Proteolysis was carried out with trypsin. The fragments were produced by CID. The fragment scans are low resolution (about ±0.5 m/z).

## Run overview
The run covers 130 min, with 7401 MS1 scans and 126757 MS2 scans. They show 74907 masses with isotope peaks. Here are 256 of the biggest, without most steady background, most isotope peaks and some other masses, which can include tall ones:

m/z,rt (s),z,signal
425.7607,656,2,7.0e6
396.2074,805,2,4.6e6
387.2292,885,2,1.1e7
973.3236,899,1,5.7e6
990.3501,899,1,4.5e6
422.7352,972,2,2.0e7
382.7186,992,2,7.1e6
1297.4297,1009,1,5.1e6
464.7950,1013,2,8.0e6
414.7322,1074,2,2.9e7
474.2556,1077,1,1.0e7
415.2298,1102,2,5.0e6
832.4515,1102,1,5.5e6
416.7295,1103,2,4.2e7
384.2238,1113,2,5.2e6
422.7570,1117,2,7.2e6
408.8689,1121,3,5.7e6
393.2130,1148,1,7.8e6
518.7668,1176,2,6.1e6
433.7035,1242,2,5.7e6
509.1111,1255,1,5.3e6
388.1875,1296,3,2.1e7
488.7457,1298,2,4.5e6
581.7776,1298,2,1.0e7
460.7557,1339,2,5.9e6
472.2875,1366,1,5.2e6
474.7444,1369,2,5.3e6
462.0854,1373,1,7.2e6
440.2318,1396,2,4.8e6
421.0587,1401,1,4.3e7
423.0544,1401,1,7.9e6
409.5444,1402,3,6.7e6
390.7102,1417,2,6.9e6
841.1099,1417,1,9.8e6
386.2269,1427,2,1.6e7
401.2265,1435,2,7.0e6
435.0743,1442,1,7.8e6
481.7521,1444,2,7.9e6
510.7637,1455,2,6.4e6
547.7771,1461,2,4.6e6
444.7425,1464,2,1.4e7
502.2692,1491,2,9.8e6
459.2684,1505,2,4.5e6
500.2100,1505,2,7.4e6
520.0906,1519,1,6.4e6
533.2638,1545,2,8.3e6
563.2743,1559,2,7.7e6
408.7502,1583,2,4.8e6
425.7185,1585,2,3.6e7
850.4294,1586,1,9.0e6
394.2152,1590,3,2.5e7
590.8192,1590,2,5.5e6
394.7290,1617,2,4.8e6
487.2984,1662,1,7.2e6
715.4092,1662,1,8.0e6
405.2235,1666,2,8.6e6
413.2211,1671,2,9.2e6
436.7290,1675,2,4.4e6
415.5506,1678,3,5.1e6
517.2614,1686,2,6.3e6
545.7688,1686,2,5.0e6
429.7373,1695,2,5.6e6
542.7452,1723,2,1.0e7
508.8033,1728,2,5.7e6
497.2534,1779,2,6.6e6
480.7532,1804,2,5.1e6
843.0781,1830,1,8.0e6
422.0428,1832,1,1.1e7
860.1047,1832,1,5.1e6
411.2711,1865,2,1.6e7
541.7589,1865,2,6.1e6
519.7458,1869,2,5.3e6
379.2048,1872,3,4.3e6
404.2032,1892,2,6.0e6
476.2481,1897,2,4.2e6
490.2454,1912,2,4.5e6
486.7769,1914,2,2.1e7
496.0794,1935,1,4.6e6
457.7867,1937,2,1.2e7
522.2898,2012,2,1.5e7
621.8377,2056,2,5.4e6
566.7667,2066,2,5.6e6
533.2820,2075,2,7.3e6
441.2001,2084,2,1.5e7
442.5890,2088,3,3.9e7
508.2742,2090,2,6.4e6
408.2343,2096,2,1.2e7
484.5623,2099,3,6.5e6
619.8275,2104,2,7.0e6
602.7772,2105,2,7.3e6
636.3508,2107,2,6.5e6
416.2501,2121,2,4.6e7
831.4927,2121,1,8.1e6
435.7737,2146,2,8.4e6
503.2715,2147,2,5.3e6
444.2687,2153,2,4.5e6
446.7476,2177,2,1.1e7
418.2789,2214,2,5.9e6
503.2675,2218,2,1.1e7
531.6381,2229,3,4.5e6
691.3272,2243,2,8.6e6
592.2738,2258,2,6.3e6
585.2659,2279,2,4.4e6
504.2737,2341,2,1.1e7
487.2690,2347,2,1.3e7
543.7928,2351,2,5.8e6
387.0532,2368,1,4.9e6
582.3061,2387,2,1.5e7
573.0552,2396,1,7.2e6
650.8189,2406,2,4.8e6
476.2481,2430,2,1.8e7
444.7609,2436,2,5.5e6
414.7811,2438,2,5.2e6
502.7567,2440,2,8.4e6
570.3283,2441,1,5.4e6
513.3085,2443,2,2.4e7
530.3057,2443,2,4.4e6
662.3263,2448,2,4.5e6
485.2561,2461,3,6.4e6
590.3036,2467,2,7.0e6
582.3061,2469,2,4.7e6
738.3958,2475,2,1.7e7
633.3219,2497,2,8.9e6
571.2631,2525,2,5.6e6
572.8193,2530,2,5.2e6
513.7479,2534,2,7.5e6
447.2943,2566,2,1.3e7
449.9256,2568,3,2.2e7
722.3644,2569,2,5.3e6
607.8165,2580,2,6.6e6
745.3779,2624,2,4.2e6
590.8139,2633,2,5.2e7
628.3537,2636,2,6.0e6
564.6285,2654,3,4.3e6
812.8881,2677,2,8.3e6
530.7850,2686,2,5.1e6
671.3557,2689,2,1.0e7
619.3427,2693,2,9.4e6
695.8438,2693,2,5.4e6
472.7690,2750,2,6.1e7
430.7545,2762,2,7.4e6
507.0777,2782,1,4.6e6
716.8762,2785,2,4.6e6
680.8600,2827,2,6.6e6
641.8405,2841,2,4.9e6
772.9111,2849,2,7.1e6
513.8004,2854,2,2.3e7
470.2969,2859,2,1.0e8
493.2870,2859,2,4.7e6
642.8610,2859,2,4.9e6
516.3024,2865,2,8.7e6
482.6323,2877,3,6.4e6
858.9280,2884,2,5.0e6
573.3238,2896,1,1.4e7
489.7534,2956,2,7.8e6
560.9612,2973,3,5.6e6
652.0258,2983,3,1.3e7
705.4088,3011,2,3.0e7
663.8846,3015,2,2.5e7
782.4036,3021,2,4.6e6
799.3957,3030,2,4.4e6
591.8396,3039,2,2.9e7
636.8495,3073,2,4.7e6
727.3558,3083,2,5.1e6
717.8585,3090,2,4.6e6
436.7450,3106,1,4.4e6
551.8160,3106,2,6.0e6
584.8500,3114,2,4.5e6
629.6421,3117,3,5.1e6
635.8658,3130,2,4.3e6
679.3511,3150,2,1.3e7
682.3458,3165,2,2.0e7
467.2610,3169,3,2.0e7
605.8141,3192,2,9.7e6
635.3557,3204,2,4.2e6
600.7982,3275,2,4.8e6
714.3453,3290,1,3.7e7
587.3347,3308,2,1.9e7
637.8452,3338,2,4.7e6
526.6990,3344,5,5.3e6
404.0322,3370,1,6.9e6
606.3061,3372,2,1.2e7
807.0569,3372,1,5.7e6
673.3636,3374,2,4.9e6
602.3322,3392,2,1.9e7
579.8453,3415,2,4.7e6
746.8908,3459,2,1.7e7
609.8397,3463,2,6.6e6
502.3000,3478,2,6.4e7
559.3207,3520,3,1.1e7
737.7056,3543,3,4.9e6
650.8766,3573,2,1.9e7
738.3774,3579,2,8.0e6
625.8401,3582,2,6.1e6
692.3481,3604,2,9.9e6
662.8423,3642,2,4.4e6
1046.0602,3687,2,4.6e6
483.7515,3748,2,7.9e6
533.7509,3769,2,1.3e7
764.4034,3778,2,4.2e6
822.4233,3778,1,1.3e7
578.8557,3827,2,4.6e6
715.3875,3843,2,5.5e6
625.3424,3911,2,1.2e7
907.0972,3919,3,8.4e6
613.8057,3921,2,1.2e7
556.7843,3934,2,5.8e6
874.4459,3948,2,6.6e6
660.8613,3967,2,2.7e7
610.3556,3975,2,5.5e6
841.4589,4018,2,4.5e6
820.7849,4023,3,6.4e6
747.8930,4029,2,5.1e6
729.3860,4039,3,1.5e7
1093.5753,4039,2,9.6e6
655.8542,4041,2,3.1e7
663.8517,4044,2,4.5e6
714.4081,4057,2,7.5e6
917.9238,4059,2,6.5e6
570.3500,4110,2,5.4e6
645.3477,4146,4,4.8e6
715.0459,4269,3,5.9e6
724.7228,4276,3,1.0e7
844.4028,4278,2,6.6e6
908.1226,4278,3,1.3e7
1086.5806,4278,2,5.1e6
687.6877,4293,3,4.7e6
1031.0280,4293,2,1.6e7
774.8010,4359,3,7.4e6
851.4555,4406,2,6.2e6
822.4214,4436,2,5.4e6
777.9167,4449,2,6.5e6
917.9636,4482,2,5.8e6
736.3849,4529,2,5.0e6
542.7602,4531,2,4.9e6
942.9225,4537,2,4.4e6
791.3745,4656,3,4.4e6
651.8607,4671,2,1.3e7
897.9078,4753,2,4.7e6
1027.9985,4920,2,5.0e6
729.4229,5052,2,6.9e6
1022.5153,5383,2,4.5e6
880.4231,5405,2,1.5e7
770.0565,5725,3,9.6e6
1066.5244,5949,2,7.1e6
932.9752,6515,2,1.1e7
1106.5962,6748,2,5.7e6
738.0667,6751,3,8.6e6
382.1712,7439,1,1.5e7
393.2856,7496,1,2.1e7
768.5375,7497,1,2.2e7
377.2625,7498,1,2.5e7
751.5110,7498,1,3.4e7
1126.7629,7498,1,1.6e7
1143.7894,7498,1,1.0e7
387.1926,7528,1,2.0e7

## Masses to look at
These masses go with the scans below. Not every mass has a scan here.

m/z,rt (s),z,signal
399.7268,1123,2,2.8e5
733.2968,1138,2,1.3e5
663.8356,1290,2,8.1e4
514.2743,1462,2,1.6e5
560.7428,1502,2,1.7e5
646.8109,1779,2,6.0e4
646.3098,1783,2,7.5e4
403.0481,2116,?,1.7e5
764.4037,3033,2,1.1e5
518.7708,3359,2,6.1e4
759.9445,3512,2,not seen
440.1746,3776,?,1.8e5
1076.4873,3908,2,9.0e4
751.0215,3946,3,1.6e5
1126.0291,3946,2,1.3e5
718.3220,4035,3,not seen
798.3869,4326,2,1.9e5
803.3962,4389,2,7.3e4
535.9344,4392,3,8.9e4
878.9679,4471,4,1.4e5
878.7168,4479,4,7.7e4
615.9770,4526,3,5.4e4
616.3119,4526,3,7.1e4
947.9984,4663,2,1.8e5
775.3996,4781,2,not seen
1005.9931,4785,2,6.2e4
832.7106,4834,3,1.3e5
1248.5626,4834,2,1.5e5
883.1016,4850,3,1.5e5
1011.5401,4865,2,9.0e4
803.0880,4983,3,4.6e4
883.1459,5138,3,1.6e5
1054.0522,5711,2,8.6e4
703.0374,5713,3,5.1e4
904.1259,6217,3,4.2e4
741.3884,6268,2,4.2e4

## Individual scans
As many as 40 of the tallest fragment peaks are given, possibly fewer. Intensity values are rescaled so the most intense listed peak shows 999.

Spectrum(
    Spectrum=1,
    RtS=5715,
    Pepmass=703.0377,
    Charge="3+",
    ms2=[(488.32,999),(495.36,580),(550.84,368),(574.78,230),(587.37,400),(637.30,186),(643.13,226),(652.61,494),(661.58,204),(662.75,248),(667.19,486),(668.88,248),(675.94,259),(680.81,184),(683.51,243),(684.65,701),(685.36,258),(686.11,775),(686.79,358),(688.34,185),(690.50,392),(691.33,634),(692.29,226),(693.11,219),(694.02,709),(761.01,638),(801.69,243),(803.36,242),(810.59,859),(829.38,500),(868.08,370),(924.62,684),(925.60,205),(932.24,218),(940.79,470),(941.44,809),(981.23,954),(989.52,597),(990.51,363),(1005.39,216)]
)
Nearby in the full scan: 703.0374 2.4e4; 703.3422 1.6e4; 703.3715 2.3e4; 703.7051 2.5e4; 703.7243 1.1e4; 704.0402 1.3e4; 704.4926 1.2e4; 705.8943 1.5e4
Top candidate: LIYEGNIDSLC(+57.02)ELVDILK - good, 90%
Peak annotations: y4 488.32, b17^2 981.23, b14^2 810.59, y16^2 941.44, b16^2 924.62, b13^2 761.01, y8 989.52, y7 829.38, y5 587.37, b15^2 868.08, y8 13C 990.51, y6-NH3 683.51, b7 803.36, b9 1005.39

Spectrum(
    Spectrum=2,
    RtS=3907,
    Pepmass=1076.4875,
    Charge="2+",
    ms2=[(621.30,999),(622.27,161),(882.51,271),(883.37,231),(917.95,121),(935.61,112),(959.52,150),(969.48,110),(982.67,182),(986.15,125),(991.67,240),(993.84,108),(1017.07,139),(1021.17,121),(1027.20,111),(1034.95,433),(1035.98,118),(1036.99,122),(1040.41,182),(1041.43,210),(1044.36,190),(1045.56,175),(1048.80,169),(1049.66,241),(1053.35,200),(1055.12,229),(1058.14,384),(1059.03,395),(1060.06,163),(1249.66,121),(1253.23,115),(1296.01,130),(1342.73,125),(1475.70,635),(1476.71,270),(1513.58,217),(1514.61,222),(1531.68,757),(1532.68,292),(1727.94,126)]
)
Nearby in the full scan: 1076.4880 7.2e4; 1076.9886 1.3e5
Top candidate: ESTQC(+57.02)APNGYYFIPVYDK - good, 90%
Peak annotations: y5 621.30, b13 1531.68, y12 1475.70, b13 13C 1532.68, y12 13C 1476.71, b13-NH3 1514.61, b13-H2O 1513.58, y8 1044.36, y5 13C 622.27, b15 1727.94, y15^2 917.95

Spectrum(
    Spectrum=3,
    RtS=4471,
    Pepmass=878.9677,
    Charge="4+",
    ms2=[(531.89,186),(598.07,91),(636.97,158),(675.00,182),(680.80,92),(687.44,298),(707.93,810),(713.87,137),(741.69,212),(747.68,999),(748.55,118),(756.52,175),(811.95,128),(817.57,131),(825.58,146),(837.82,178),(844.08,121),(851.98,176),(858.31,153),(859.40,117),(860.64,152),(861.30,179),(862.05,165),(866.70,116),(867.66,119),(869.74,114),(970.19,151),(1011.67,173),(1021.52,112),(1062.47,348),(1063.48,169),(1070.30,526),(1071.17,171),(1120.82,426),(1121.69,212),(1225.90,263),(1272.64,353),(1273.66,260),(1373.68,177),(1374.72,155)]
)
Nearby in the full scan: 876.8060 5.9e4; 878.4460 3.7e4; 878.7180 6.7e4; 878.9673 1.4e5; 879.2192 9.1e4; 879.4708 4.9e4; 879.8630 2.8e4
Top candidate: RQPLGPKPGFMVEGTTIETVTPIPYDVVNDLK via the M+1 peak - good, 90%
Peak annotations: b21^3 or b14^2 747.68, b20^2 1070.30, b21^2 1120.82, y11 1272.64, y9 1062.47, y6 687.44, b23^2 1225.90, y11 13C 1273.66, y9^2 531.89, y12 1373.68, y15^2 851.98, b19-H2O^2 1011.67, y9 13C 1063.48, y11^2 636.97, y12 13C 1374.72, b18^2 970.19, b20^3 713.87, b23^3 817.57, b19^3 680.80

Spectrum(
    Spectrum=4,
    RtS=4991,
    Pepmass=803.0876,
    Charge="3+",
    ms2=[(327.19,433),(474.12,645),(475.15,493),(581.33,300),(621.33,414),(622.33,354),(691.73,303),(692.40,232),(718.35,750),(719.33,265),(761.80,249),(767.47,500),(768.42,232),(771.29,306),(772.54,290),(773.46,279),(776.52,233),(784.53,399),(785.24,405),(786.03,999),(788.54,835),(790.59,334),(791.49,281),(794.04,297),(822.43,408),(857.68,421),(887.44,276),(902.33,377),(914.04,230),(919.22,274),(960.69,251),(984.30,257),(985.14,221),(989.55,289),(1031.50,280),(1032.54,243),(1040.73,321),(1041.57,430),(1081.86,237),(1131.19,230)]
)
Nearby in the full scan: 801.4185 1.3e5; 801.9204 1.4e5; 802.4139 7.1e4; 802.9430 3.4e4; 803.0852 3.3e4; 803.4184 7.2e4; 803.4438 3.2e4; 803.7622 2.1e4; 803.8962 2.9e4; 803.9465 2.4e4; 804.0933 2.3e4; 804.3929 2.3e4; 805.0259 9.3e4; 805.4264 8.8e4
Top candidate: NLVLGSC(+57.02)EILETAGQGALGTLYK - tentative, 60%; else something unlisted - tentative, 40%
Peak annotations: b3 327.19, b17^2 857.68, y8 822.43, b15-H2O^2 784.53, b21-H2O^2 or y20^2 1040.73, y5 581.33, y10-H2O 989.55, y19^2 or b20-H2O^2 984.30, b18^2 914.04, b22^2 1131.19

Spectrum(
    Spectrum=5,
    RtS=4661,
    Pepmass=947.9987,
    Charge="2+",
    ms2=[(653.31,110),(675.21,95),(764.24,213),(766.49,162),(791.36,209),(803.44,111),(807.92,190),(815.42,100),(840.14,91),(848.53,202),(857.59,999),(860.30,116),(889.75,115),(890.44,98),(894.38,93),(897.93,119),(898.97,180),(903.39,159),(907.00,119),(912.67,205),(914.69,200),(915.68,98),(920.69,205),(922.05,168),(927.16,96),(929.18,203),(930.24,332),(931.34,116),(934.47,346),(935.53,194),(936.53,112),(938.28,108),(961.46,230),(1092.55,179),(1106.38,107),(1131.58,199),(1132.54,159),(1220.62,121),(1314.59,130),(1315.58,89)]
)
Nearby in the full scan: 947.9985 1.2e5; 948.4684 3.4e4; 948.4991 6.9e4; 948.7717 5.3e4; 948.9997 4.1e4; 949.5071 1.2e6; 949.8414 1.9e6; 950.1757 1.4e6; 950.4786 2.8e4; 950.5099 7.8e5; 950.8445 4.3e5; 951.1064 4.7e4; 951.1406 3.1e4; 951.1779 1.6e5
Top candidate: VTPTYLQSAGLNLQQVY - good, 90%
Peak annotations: y8 934.47, b9 961.46, y6 764.24, b11 1131.58, y8 13C 935.53, y10 1092.55, b11 13C 1132.54, y11 1220.62, b7 803.44, b8 890.44, b6 675.21

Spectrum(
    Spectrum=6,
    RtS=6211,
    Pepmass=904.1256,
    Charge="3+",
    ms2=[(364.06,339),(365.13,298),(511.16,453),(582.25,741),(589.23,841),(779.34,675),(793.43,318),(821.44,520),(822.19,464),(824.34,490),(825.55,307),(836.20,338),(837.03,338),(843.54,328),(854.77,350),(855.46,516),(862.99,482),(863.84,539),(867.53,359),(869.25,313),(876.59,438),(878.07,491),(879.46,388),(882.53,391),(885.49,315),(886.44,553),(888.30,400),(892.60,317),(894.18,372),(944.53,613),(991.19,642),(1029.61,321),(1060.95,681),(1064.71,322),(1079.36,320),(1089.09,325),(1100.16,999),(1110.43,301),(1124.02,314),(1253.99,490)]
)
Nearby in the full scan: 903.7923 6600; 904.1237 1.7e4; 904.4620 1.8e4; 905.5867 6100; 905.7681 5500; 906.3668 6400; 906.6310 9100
Top candidate: YLAAAVPDEAAQMLLLQSIEAFC(+57.02)GK via the M+1 peak - good, 90%
Peak annotations: b21^2 1100.16, b6 589.23, y5 582.25, y19^2 1060.95, b15^2 779.34, y7 824.34, b23^2 1253.99, y4 511.16, y15^2 854.77, y3 364.06, b16^2 836.20, b20^2 1064.71, y20^2 1110.43

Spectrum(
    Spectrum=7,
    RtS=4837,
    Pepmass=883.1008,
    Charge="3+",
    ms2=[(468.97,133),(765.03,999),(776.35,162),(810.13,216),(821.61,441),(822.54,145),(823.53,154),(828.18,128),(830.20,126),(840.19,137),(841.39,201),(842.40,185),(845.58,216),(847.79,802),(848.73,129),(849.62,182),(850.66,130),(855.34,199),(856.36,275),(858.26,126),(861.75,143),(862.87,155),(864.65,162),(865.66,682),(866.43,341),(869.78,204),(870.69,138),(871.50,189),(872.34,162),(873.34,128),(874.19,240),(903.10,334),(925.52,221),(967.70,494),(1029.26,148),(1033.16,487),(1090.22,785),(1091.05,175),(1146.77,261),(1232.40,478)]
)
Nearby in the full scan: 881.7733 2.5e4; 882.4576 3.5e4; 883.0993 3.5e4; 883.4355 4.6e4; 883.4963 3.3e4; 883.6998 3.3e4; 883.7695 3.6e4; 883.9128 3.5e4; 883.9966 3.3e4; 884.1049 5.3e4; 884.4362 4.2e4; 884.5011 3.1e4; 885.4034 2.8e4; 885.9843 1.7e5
Top candidate: IAGNLNMEYLPMGGSIHMIEESLK - good, 90%
Peak annotations: y14^2 765.03, y19^2 1090.22, y17^2 967.70, y18^2 1033.16, y22^2 1232.40, y15^2 821.61, y16^2 903.10, y20^2 1146.77, y23^3 845.58, y7 849.62

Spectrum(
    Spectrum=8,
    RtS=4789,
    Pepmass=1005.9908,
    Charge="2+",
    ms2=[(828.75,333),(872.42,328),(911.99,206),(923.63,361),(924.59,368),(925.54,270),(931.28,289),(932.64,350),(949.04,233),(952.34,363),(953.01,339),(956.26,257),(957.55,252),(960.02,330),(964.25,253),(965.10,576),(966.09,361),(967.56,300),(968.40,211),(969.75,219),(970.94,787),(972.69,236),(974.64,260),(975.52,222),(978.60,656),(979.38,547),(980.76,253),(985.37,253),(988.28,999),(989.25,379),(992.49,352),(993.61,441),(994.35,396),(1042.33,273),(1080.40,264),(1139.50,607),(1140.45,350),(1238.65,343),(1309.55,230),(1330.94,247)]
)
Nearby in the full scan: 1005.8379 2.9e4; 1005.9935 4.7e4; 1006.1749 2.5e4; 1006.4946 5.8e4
Top candidate: APDFAAEAVFDQEFINVK - good, 90%
Peak annotations: y9 1139.50, y8 992.49, y9 13C 1140.45, y10 1238.65, b9 872.42, y11 1309.55

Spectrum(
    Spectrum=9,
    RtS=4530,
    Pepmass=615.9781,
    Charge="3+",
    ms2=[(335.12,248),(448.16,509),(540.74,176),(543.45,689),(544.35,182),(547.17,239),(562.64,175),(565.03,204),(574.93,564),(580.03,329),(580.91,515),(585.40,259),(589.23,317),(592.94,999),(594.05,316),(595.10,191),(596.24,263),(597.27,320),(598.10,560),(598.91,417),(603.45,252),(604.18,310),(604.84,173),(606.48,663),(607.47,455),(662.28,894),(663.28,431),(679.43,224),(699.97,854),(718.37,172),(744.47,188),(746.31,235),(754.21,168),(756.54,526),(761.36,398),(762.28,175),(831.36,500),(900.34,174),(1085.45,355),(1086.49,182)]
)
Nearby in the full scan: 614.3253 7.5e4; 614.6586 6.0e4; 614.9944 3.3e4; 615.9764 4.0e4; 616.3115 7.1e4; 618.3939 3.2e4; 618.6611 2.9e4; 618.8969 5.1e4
Top candidate: ALAVADVEMNAVDVLC(+57.02)R - firm, 99%
Peak annotations: b12^2 592.94, y5 662.28, b14^2 699.97, b11^2 543.45, b15^2 756.54, y3 448.16, y15^2 831.36, y5 13C 663.28, y6 761.36, b11 1085.45, y10^2 604.18, y2 335.12, y4 547.17, y13^2 746.31, b11 13C 1086.49, y6 13C 762.28, b9 900.34

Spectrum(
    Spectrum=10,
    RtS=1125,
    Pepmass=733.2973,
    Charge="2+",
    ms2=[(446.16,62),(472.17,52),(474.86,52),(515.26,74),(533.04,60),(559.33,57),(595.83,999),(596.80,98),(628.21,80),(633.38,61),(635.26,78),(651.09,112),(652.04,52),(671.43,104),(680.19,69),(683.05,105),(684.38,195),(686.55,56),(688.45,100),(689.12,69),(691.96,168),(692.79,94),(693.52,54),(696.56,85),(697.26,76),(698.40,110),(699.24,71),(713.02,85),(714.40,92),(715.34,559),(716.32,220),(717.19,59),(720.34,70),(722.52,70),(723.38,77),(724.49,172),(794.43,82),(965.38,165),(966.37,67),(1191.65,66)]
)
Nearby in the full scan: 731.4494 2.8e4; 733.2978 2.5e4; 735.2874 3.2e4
Top candidate: DC(+57.02)PQGGGGGGYGGGGGR - good, 90%
Peak annotations: y15^2 595.83, precursor-H2O^2 724.49, y13 965.38, y10 794.43, y9-NH3 720.34, y8 680.19, y13 13C 966.37

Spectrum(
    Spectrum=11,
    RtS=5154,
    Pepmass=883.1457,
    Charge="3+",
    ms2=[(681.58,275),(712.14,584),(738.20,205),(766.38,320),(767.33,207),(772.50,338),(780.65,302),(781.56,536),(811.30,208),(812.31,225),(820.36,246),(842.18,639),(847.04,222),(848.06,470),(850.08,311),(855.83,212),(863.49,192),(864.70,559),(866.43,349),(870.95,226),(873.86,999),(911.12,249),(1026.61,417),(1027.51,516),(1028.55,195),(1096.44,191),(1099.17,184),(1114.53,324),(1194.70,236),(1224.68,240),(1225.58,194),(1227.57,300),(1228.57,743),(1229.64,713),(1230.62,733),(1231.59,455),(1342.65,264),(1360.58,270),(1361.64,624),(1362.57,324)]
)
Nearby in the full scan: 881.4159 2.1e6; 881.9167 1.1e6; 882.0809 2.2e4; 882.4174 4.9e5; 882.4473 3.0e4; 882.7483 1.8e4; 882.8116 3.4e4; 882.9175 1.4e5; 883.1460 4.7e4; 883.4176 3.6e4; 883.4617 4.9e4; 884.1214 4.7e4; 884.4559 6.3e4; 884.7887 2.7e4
Top candidate: no reliable match

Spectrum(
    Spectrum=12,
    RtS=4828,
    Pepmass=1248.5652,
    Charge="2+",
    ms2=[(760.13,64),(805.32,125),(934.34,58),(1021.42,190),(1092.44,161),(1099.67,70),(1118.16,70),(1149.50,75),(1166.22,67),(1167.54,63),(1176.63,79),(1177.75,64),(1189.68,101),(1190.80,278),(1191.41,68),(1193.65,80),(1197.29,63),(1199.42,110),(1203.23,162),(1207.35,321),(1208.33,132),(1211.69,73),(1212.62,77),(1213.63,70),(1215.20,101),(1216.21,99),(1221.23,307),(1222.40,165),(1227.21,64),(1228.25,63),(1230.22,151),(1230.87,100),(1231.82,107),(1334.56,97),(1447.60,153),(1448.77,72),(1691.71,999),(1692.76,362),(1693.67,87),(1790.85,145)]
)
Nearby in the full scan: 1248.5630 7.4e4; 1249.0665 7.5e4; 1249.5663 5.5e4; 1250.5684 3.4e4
Top candidate: YYDTYVPFLLEASNDDNSDVR - good, 90%
Peak annotations: y15 1691.71, y15 13C 1692.76, y11 1221.23, y9 1021.42, y11 13C 1222.40, y10 1092.44, y13 1447.60, y16 1790.85, b6 805.32, y12 1334.56, y13 13C 1448.77, y8 934.34

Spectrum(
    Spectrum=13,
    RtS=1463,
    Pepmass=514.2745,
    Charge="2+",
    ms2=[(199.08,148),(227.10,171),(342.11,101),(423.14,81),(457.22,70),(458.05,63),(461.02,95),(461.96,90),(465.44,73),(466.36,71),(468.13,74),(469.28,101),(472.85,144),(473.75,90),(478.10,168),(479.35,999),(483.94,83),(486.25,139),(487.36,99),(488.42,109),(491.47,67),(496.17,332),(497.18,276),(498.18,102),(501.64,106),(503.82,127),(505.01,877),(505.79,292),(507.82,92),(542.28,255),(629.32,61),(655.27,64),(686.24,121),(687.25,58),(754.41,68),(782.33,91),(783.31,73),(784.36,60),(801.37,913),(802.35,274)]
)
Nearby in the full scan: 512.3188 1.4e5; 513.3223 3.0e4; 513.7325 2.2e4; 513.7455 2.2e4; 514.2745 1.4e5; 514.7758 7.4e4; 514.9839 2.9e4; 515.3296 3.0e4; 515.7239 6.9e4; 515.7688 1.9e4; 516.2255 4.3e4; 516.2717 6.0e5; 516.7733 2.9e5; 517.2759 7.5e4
Top candidate: LLDGSPSNPK - firm, 99%
Peak annotations: y8 801.37, precursor-H2O^2 505.01, y8 13C 802.35, y5 542.28, b2 227.10, a2 199.08, b5 486.25, y7 686.24, b3 342.11, b5-H2O 468.13, y6 629.32, y7 13C 687.25

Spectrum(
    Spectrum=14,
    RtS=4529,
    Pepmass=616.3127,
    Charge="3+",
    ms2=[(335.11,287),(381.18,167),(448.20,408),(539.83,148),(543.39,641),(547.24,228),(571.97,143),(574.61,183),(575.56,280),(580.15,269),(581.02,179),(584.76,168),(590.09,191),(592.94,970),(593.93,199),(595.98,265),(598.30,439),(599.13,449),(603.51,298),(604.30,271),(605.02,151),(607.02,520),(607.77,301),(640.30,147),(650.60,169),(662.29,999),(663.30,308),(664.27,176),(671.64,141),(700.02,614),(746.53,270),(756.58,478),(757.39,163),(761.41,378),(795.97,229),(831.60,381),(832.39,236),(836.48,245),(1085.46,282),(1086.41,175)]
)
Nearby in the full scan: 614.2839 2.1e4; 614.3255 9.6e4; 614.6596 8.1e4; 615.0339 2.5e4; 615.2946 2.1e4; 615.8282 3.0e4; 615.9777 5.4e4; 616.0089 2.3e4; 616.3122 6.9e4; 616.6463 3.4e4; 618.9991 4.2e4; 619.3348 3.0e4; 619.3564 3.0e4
Top candidate: ALAVADVEMNAVDVLC(+57.02)R via the M+1 peak - firm, 99%
Peak annotations: y5 662.29, b12^2 592.94, b11^2 543.39, b14^2 700.02, b15^2 756.58, y3 448.20, y15^2 831.60, y6 761.41, y5 13C 663.30, y2 335.11, b11 1085.46, y13^2 746.53, b16^2 836.48, y7 832.39, y14^2 795.97, y4 547.24, b11 13C 1086.41, b13^2 650.60, y6^2 381.18, b7 640.30

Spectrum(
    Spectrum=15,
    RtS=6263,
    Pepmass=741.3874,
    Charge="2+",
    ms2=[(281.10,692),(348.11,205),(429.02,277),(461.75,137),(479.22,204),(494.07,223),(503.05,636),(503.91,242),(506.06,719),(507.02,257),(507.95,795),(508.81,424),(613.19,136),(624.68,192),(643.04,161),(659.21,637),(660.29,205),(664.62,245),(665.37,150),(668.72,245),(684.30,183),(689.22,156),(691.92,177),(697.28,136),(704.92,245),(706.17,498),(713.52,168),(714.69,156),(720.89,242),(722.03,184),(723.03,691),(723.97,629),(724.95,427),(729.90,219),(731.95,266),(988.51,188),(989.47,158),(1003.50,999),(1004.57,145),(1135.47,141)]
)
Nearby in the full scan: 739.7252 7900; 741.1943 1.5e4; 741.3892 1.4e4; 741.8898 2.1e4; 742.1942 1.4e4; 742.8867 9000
Top candidate: SFLMPIEGIFSIQ - good, 95%
Peak annotations: y9 1003.50, y4 494.07, b3 348.11, b4 479.22, b9 988.51, b6 689.22, y9 13C 1004.57, b10 1135.47

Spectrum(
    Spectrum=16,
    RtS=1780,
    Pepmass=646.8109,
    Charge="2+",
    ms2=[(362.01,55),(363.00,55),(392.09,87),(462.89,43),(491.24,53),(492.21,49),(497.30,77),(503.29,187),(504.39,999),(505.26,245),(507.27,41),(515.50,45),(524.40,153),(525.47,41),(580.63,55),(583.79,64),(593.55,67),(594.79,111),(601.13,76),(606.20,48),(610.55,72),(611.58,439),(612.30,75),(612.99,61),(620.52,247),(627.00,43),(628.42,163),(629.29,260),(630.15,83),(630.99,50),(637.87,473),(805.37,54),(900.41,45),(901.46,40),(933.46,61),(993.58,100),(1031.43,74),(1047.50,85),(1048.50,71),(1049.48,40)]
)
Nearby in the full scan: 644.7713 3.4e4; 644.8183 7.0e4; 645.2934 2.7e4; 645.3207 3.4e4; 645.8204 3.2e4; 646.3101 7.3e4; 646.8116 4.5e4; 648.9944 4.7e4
Top candidate: MLNQNAEVMNK via the M+1 peak - firm, 99%
Peak annotations: y5 620.52, y9^2 524.40, y3 392.09, y9 1047.50, b5 601.13, b9 1031.43, y9 13C 1048.50, y8 933.46, y7 805.37, y4 491.24, b8 900.41

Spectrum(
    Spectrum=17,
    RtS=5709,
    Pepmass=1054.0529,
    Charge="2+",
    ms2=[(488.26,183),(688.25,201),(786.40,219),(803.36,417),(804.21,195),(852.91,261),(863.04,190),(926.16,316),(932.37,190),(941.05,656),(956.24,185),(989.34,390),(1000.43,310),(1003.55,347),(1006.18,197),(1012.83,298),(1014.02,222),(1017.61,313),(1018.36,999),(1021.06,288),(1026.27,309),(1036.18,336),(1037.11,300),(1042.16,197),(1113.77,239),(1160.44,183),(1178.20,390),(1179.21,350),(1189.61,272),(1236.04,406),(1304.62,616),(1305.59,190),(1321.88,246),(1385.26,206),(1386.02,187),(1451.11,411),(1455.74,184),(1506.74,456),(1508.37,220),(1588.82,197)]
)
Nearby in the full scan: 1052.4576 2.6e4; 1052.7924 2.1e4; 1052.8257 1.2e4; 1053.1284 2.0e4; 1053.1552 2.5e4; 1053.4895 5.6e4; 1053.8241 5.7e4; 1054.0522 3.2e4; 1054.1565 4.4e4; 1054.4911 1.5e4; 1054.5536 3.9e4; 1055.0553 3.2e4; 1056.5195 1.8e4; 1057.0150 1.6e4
The same neutral mass as scan 1, at another charge and at about the same time. Recurring here: that scan's b7, y4, y8 and y16^2.
Top candidate: LIYEGNIDSLC(+57.02)ELVDILK - good, 90%
Peak annotations: y16^2 941.05, y11 1304.62, b7 803.36, y8 989.34, y10 1189.61, b7-NH3 786.40, y14 1588.82, b7 13C 804.21, y11 13C 1305.59, y4 488.26

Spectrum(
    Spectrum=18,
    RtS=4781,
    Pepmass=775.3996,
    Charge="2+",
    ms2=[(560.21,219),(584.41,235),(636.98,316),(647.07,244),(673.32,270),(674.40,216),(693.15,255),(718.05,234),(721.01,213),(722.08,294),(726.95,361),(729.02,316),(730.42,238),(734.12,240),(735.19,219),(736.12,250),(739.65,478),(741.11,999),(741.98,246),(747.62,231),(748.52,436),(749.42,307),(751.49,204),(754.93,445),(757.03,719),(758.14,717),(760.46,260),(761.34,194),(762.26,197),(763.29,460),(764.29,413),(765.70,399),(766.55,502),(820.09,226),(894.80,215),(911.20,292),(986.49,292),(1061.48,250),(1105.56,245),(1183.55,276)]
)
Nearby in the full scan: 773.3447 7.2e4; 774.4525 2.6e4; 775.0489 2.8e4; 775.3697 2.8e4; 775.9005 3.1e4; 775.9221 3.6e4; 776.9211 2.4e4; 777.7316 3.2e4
Top candidate: LLDFC(+57.02)DILDVQAK - tentative, 45%; else LIDFC(+57.02)DILDVQAK - tentative, 45%
Leucine and isoleucine cannot be told apart here.
Peak annotations, assuming the first: precursor-H2O^2 766.55, y6 673.32, y9 1061.48, b9 1105.56, y5 560.21

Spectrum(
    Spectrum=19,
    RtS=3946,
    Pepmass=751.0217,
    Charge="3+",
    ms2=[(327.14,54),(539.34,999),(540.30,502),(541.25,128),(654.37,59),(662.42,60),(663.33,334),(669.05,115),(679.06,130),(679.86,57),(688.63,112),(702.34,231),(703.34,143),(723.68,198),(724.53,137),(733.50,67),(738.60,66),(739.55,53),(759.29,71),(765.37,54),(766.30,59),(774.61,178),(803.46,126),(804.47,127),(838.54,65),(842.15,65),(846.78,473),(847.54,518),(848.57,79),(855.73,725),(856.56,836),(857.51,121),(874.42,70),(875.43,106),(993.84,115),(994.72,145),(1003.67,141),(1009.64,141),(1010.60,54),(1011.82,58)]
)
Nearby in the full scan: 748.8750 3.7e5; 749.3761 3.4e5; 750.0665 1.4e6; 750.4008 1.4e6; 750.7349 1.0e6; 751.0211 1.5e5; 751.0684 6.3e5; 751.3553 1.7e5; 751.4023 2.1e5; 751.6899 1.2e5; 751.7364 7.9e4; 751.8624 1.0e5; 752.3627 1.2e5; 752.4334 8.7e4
Top candidate: DQDIYFQTVADPVPETEQR - tentative, 60%; else something unlisted - tentative, 40%
Peak annotations: y6 759.29, b6-NH3 765.37

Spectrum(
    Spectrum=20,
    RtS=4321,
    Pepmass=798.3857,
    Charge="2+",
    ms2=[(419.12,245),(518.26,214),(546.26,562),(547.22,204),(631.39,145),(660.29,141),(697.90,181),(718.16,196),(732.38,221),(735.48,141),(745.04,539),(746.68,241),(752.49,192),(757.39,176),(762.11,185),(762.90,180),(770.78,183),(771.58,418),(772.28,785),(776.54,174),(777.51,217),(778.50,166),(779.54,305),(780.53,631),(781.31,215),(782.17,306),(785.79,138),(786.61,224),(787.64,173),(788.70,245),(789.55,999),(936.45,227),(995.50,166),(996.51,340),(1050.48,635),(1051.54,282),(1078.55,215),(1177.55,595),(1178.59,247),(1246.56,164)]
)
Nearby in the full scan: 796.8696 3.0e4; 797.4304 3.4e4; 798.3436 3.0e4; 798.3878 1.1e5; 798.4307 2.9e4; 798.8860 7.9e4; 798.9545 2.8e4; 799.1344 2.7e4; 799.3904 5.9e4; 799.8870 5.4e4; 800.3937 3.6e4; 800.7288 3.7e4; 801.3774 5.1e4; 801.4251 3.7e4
Top candidate: YGEPVNFGTLVTGQN - firm, 99%
Peak annotations: precursor-H2O^2 789.55, y10 1050.48, b11 1177.55, b5 546.26, y10 13C 1051.54, b11 13C 1178.59, y4 419.12, y9 936.45, y7 732.38, b10 1078.55, y5 518.26, b5 13C 547.22, y12 1246.56, y6 631.39, b6 660.29

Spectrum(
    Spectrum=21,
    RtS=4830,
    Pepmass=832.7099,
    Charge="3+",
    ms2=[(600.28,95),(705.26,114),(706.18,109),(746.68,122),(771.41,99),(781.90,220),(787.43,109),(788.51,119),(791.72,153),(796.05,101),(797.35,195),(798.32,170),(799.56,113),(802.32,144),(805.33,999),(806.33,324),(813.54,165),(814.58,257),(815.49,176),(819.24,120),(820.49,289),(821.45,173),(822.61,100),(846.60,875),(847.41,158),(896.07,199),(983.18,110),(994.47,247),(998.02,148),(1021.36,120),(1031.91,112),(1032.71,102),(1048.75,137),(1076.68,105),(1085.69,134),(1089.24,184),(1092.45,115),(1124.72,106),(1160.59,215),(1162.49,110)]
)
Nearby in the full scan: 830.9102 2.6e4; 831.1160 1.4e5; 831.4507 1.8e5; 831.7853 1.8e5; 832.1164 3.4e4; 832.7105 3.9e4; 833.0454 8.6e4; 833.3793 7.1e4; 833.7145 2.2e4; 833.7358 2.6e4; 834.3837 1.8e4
Same neutral mass as scan 12, at another charge and at about the same time. The peaks in common include scan 12's b6, y9 and y10.
Top candidate: YYDTYVPFLLEASNDDNSDVR - good, 90%
Peak annotations: b6 805.33, y15^2 846.60, b6 13C 806.33, y7 820.49, b13^2 781.90, y16^2 896.07, y7 13C 821.45, y7-H2O 802.32, y19^2 1085.69, y9 1021.36, y10 1092.45, y6 705.26, b9 1162.49

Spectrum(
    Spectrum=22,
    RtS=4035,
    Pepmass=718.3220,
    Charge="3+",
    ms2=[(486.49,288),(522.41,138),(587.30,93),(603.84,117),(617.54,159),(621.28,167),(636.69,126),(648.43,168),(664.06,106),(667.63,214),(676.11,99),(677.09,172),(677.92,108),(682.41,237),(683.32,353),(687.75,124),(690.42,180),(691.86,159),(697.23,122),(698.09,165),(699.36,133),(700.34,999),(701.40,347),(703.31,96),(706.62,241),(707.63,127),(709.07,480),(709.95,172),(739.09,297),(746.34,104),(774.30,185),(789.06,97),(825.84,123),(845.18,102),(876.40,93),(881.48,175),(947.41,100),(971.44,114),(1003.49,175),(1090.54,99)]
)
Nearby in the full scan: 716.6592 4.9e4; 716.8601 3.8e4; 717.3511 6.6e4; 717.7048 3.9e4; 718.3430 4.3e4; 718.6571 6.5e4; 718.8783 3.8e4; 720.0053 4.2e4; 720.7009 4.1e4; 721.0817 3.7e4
Top candidate: ESTQC(+57.02)APN(+0.98)GYYFIPVYDK - tentative, 60%; else something unlisted - tentative, 40%
Peak annotations: y12^2 739.09, b7 or y13^2 774.30, y11^2 690.42, y7 881.48, b6 677.09, y5 621.28, b11^2 636.69

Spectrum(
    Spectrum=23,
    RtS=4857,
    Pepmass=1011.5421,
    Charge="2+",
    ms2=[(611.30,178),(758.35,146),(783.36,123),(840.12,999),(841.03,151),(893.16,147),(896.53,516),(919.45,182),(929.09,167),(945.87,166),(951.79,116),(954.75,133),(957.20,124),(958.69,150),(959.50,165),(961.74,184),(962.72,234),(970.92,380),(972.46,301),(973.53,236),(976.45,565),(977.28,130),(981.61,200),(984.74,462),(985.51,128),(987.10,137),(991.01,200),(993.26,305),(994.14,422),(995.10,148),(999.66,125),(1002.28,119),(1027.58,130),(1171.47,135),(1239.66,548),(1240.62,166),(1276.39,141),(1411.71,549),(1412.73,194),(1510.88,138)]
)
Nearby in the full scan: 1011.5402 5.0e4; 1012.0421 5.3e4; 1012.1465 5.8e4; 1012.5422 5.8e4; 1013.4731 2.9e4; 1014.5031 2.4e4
Top candidate: TELPAVGDPDGVIGELQALK - good, 90%
Peak annotations: y17^2 840.12, y14 1411.71, y12 1239.66, y18^2 896.53, y14 13C 1412.73, b6 611.30, y12 13C 1240.62, y7 758.35, y15 1510.88, y10 1027.58, b8 783.36

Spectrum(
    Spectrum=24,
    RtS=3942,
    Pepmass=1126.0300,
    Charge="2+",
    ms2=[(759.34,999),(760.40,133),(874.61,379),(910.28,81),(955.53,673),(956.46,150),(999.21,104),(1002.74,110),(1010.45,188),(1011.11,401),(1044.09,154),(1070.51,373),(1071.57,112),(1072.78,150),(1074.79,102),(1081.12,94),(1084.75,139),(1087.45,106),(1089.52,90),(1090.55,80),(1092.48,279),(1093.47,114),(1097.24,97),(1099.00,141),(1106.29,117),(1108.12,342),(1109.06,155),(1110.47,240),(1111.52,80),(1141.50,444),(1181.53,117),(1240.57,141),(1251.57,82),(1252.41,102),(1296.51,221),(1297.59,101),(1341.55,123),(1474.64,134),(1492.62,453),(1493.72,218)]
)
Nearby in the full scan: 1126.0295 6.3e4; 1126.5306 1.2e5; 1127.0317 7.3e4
Top candidate: DQDIYFQTVADPVPETEQR - good, 90%
Peak annotations: y6 759.34, y8 955.53, b13 1492.62, y10 1141.50, y9 1070.51, b9-H2O 1092.48, b9 1110.47, b11 1296.51, b13 13C 1493.72, y8 13C 956.46, y11 1240.57, b13-H2O 1474.64, y6 13C 760.40, y12 1341.55, b10 1181.53, y9 13C 1071.57, b11 13C 1297.59, b7 910.28, b9 13C 1111.52

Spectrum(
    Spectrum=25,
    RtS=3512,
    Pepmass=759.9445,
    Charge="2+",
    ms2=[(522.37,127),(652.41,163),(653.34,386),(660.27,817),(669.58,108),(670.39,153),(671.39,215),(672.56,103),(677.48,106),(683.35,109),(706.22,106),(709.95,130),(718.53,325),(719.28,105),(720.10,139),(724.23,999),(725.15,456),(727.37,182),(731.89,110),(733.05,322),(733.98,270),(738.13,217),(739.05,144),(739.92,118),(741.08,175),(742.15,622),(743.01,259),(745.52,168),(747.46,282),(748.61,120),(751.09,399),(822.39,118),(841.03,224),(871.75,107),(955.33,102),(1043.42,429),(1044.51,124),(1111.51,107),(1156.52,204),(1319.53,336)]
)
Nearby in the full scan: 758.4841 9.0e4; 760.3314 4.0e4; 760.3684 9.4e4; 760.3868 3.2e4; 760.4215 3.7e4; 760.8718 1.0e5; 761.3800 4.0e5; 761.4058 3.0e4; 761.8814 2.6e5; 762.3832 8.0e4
Top candidate: unidentified

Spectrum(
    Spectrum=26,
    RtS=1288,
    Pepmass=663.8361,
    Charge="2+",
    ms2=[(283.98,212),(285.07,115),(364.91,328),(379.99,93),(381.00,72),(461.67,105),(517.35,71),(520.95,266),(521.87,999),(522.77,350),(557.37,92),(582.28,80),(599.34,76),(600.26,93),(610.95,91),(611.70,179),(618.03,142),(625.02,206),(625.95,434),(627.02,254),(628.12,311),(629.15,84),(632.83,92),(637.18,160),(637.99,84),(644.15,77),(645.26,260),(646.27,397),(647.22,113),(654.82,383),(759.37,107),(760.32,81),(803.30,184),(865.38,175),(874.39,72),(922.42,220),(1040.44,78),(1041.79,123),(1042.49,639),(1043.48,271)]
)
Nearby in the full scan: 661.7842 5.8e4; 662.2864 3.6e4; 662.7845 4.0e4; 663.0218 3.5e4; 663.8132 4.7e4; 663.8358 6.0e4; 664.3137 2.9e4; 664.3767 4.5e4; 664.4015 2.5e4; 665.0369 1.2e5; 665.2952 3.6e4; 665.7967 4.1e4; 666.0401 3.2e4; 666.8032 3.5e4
Top candidate: AAAAPAAGGAAAAEEK - firm, 99%
Peak annotations: y12^2 521.87, y12 1042.49, precursor-H2O^2 654.82, y15^2 628.12, y12 13C 1043.48, b13 922.42, y9 803.30, b4 285.07, y6-H2O 600.26, y13^2 557.37, y10 874.39

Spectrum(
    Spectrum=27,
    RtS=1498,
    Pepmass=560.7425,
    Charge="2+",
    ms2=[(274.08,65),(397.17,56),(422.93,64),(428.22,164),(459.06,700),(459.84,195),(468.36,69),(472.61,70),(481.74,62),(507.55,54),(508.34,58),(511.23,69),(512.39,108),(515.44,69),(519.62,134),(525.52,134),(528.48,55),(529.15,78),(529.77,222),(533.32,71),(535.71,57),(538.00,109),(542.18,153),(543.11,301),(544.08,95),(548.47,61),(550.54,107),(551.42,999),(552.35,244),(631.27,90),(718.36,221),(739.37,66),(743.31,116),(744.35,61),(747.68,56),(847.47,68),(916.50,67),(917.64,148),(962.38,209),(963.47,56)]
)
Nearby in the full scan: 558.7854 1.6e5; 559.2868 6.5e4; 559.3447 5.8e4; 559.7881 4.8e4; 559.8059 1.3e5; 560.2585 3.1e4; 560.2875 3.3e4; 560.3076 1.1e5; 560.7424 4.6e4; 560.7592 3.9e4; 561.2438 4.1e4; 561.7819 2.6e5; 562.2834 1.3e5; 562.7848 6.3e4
Top candidate: ASDESYASYK - firm, 99%
Peak annotations: precursor-H2O^2 551.42, y6 718.36, y8 962.38, y9^2 525.52, y5 631.27, y4 468.36, y7 847.47, b3 274.08, y8^2 481.74, y8 13C 963.47, y3 397.17

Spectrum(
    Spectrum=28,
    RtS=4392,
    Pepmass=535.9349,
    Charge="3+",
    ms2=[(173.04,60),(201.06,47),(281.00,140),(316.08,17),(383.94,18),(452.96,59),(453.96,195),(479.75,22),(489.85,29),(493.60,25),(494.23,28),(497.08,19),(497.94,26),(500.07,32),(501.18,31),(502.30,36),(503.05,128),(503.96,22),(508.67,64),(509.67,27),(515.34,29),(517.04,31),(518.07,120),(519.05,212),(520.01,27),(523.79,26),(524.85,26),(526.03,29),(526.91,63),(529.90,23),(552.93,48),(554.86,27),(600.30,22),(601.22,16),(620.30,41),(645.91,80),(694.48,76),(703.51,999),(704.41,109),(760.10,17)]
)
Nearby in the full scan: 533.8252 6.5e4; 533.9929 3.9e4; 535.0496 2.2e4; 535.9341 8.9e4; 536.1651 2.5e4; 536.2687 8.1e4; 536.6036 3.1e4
Top candidate: SLDWSHFLTGSLDK - firm, 99%
Peak annotations: y12^2 703.51, y5 519.05, y11^2 645.91, a2 173.04, y10^2 552.93, b2 201.06, y6 620.30, y5 13C 520.01, b3 316.08

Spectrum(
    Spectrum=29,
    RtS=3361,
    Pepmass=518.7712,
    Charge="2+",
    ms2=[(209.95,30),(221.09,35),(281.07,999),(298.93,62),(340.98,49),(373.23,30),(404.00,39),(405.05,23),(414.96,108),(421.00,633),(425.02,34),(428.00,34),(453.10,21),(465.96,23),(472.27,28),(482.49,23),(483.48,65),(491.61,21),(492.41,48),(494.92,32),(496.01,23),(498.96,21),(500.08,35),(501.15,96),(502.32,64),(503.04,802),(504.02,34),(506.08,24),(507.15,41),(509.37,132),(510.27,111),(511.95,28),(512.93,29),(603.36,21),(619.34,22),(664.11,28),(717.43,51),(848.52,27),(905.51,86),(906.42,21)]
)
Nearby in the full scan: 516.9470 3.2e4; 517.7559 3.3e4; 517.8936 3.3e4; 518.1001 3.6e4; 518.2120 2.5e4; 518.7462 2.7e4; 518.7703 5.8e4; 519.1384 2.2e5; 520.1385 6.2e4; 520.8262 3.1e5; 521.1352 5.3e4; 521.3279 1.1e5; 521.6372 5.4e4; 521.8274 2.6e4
Top candidate: MGMNMVLLK - good, 90%
Peak annotations: precursor-H2O^2 509.37, y8 905.51, y6 717.43, y3 373.23, y4 472.27, y7 848.52, y8 13C 906.42, y5 603.36

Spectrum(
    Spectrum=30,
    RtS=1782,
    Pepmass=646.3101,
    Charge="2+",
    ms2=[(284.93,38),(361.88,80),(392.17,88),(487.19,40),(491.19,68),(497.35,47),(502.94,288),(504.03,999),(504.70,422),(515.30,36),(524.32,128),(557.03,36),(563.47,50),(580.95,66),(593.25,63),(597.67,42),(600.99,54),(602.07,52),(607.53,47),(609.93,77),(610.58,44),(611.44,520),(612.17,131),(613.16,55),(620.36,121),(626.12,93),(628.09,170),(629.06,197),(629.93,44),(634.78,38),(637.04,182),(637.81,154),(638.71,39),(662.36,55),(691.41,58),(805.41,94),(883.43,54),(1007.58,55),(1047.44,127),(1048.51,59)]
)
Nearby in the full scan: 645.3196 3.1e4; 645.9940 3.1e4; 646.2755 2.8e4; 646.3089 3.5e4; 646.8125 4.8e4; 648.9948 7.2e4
Top candidate: MLNQNAEVMNK - firm, 99%
Peak annotations: y9^2 524.32, y9 1047.44, y5 620.36, y7 805.41, y3 392.17, y4 491.19, y10^2 580.95, y9 13C 1048.51, y6 691.41, b8-NH3 883.43, b4 487.19

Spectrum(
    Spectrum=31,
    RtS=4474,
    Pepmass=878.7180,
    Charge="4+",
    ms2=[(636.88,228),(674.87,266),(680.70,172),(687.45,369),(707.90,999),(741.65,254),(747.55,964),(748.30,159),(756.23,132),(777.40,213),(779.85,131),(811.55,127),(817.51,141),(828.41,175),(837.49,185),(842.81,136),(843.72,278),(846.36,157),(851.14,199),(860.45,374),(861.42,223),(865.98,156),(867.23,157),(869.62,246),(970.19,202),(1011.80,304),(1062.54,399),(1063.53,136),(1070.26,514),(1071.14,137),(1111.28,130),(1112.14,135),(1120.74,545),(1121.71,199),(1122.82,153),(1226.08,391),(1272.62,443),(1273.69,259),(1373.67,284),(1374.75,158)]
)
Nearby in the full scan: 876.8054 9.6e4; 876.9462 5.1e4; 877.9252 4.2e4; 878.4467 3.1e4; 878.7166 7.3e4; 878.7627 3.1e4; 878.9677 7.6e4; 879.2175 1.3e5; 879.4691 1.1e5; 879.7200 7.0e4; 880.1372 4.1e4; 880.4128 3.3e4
Top candidate: RQPLGPKPGFMVEGTTIETVTPIPYDVVNDLK - good, 90%
Peak annotations: b21^3 747.55, b21^2 1120.74, b20^2 1070.26, y11 1272.62, y9 1062.54, b23^2 1226.08, y6 or y12^2 687.45, y12 1373.67, y11 13C 1273.69, y11^2 636.88, b7 777.40, b18^2 970.19, y12 13C 1374.75, b23^3 817.51, y9 13C 1063.53, b22^3 779.85

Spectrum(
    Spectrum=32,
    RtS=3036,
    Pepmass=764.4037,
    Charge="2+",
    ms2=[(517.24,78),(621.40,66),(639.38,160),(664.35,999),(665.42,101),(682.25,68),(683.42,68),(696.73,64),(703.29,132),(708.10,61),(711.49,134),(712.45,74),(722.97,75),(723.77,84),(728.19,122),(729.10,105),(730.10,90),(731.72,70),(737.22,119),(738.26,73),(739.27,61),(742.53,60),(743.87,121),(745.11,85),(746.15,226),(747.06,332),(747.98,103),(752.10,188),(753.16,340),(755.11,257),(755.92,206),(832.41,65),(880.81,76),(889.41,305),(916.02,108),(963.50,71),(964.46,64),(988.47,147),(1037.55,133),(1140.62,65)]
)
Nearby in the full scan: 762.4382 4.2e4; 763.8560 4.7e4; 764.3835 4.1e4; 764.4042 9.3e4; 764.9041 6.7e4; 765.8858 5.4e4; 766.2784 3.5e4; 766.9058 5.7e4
Top candidate: ISPEIVGESVEVNR - firm, 99%
Peak annotations: y12^2 664.35, y8 889.41, b6 639.38, y9 988.47, y6 703.29, y4 517.24, b6-H2O 621.40, b11 1140.62, y7 832.41

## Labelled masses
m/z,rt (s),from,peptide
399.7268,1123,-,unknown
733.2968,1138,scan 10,DC(+57.02)PQGGGGGGYGGGGGR
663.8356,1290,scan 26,AAAAPAAGGAAAAEEK
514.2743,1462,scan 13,LLDGSPSNPK
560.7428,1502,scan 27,ASDESYASYK
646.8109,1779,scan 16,MLNQNAEVMNK via the M+1 peak
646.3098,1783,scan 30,MLNQNAEVMNK
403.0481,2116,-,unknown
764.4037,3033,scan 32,ISPEIVGESVEVNR
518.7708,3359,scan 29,MGMNMVLLK
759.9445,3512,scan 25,unknown
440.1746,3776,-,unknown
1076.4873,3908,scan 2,ESTQC(+57.02)APNGYYFIPVYDK
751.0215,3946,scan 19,DQDIYFQTVADPVPETEQR (uncertain)
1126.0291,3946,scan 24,DQDIYFQTVADPVPETEQR
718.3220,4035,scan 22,ESTQC(+57.02)APN(+0.98)GYYFIPVYDK (uncertain)
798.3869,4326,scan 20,YGEPVNFGTLVTGQN
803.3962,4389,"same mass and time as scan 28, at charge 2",SLDWSHFLTGSLDK
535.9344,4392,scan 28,SLDWSHFLTGSLDK
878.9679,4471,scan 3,RQPLGPKPGFMVEGTTIETVTPIPYDVVNDLK via the M+1 peak
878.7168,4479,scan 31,RQPLGPKPGFMVEGTTIETVTPIPYDVVNDLK
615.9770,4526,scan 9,ALAVADVEMNAVDVLC(+57.02)R
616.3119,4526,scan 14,ALAVADVEMNAVDVLC(+57.02)R via the M+1 peak
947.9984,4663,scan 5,VTPTYLQSAGLNLQQVY
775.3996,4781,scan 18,LLDFC(+57.02)DILDVQAK (I or L uncertain)
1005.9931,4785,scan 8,APDFAAEAVFDQEFINVK
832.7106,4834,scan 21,YYDTYVPFLLEASNDDNSDVR
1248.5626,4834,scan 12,YYDTYVPFLLEASNDDNSDVR
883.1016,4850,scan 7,IAGNLNMEYLPMGGSIHMIEESLK
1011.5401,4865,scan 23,TELPAVGDPDGVIGELQALK
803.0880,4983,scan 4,NLVLGSC(+57.02)EILETAGQGALGTLYK (uncertain)
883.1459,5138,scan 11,unknown
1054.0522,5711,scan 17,LIYEGNIDSLC(+57.02)ELVDILK
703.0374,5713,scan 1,LIYEGNIDSLC(+57.02)ELVDILK
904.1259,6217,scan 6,YLAAAVPDEAAQMLLLQSIEAFC(+57.02)GK via the M+1 peak
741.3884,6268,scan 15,SFLMPIEGIFSIQ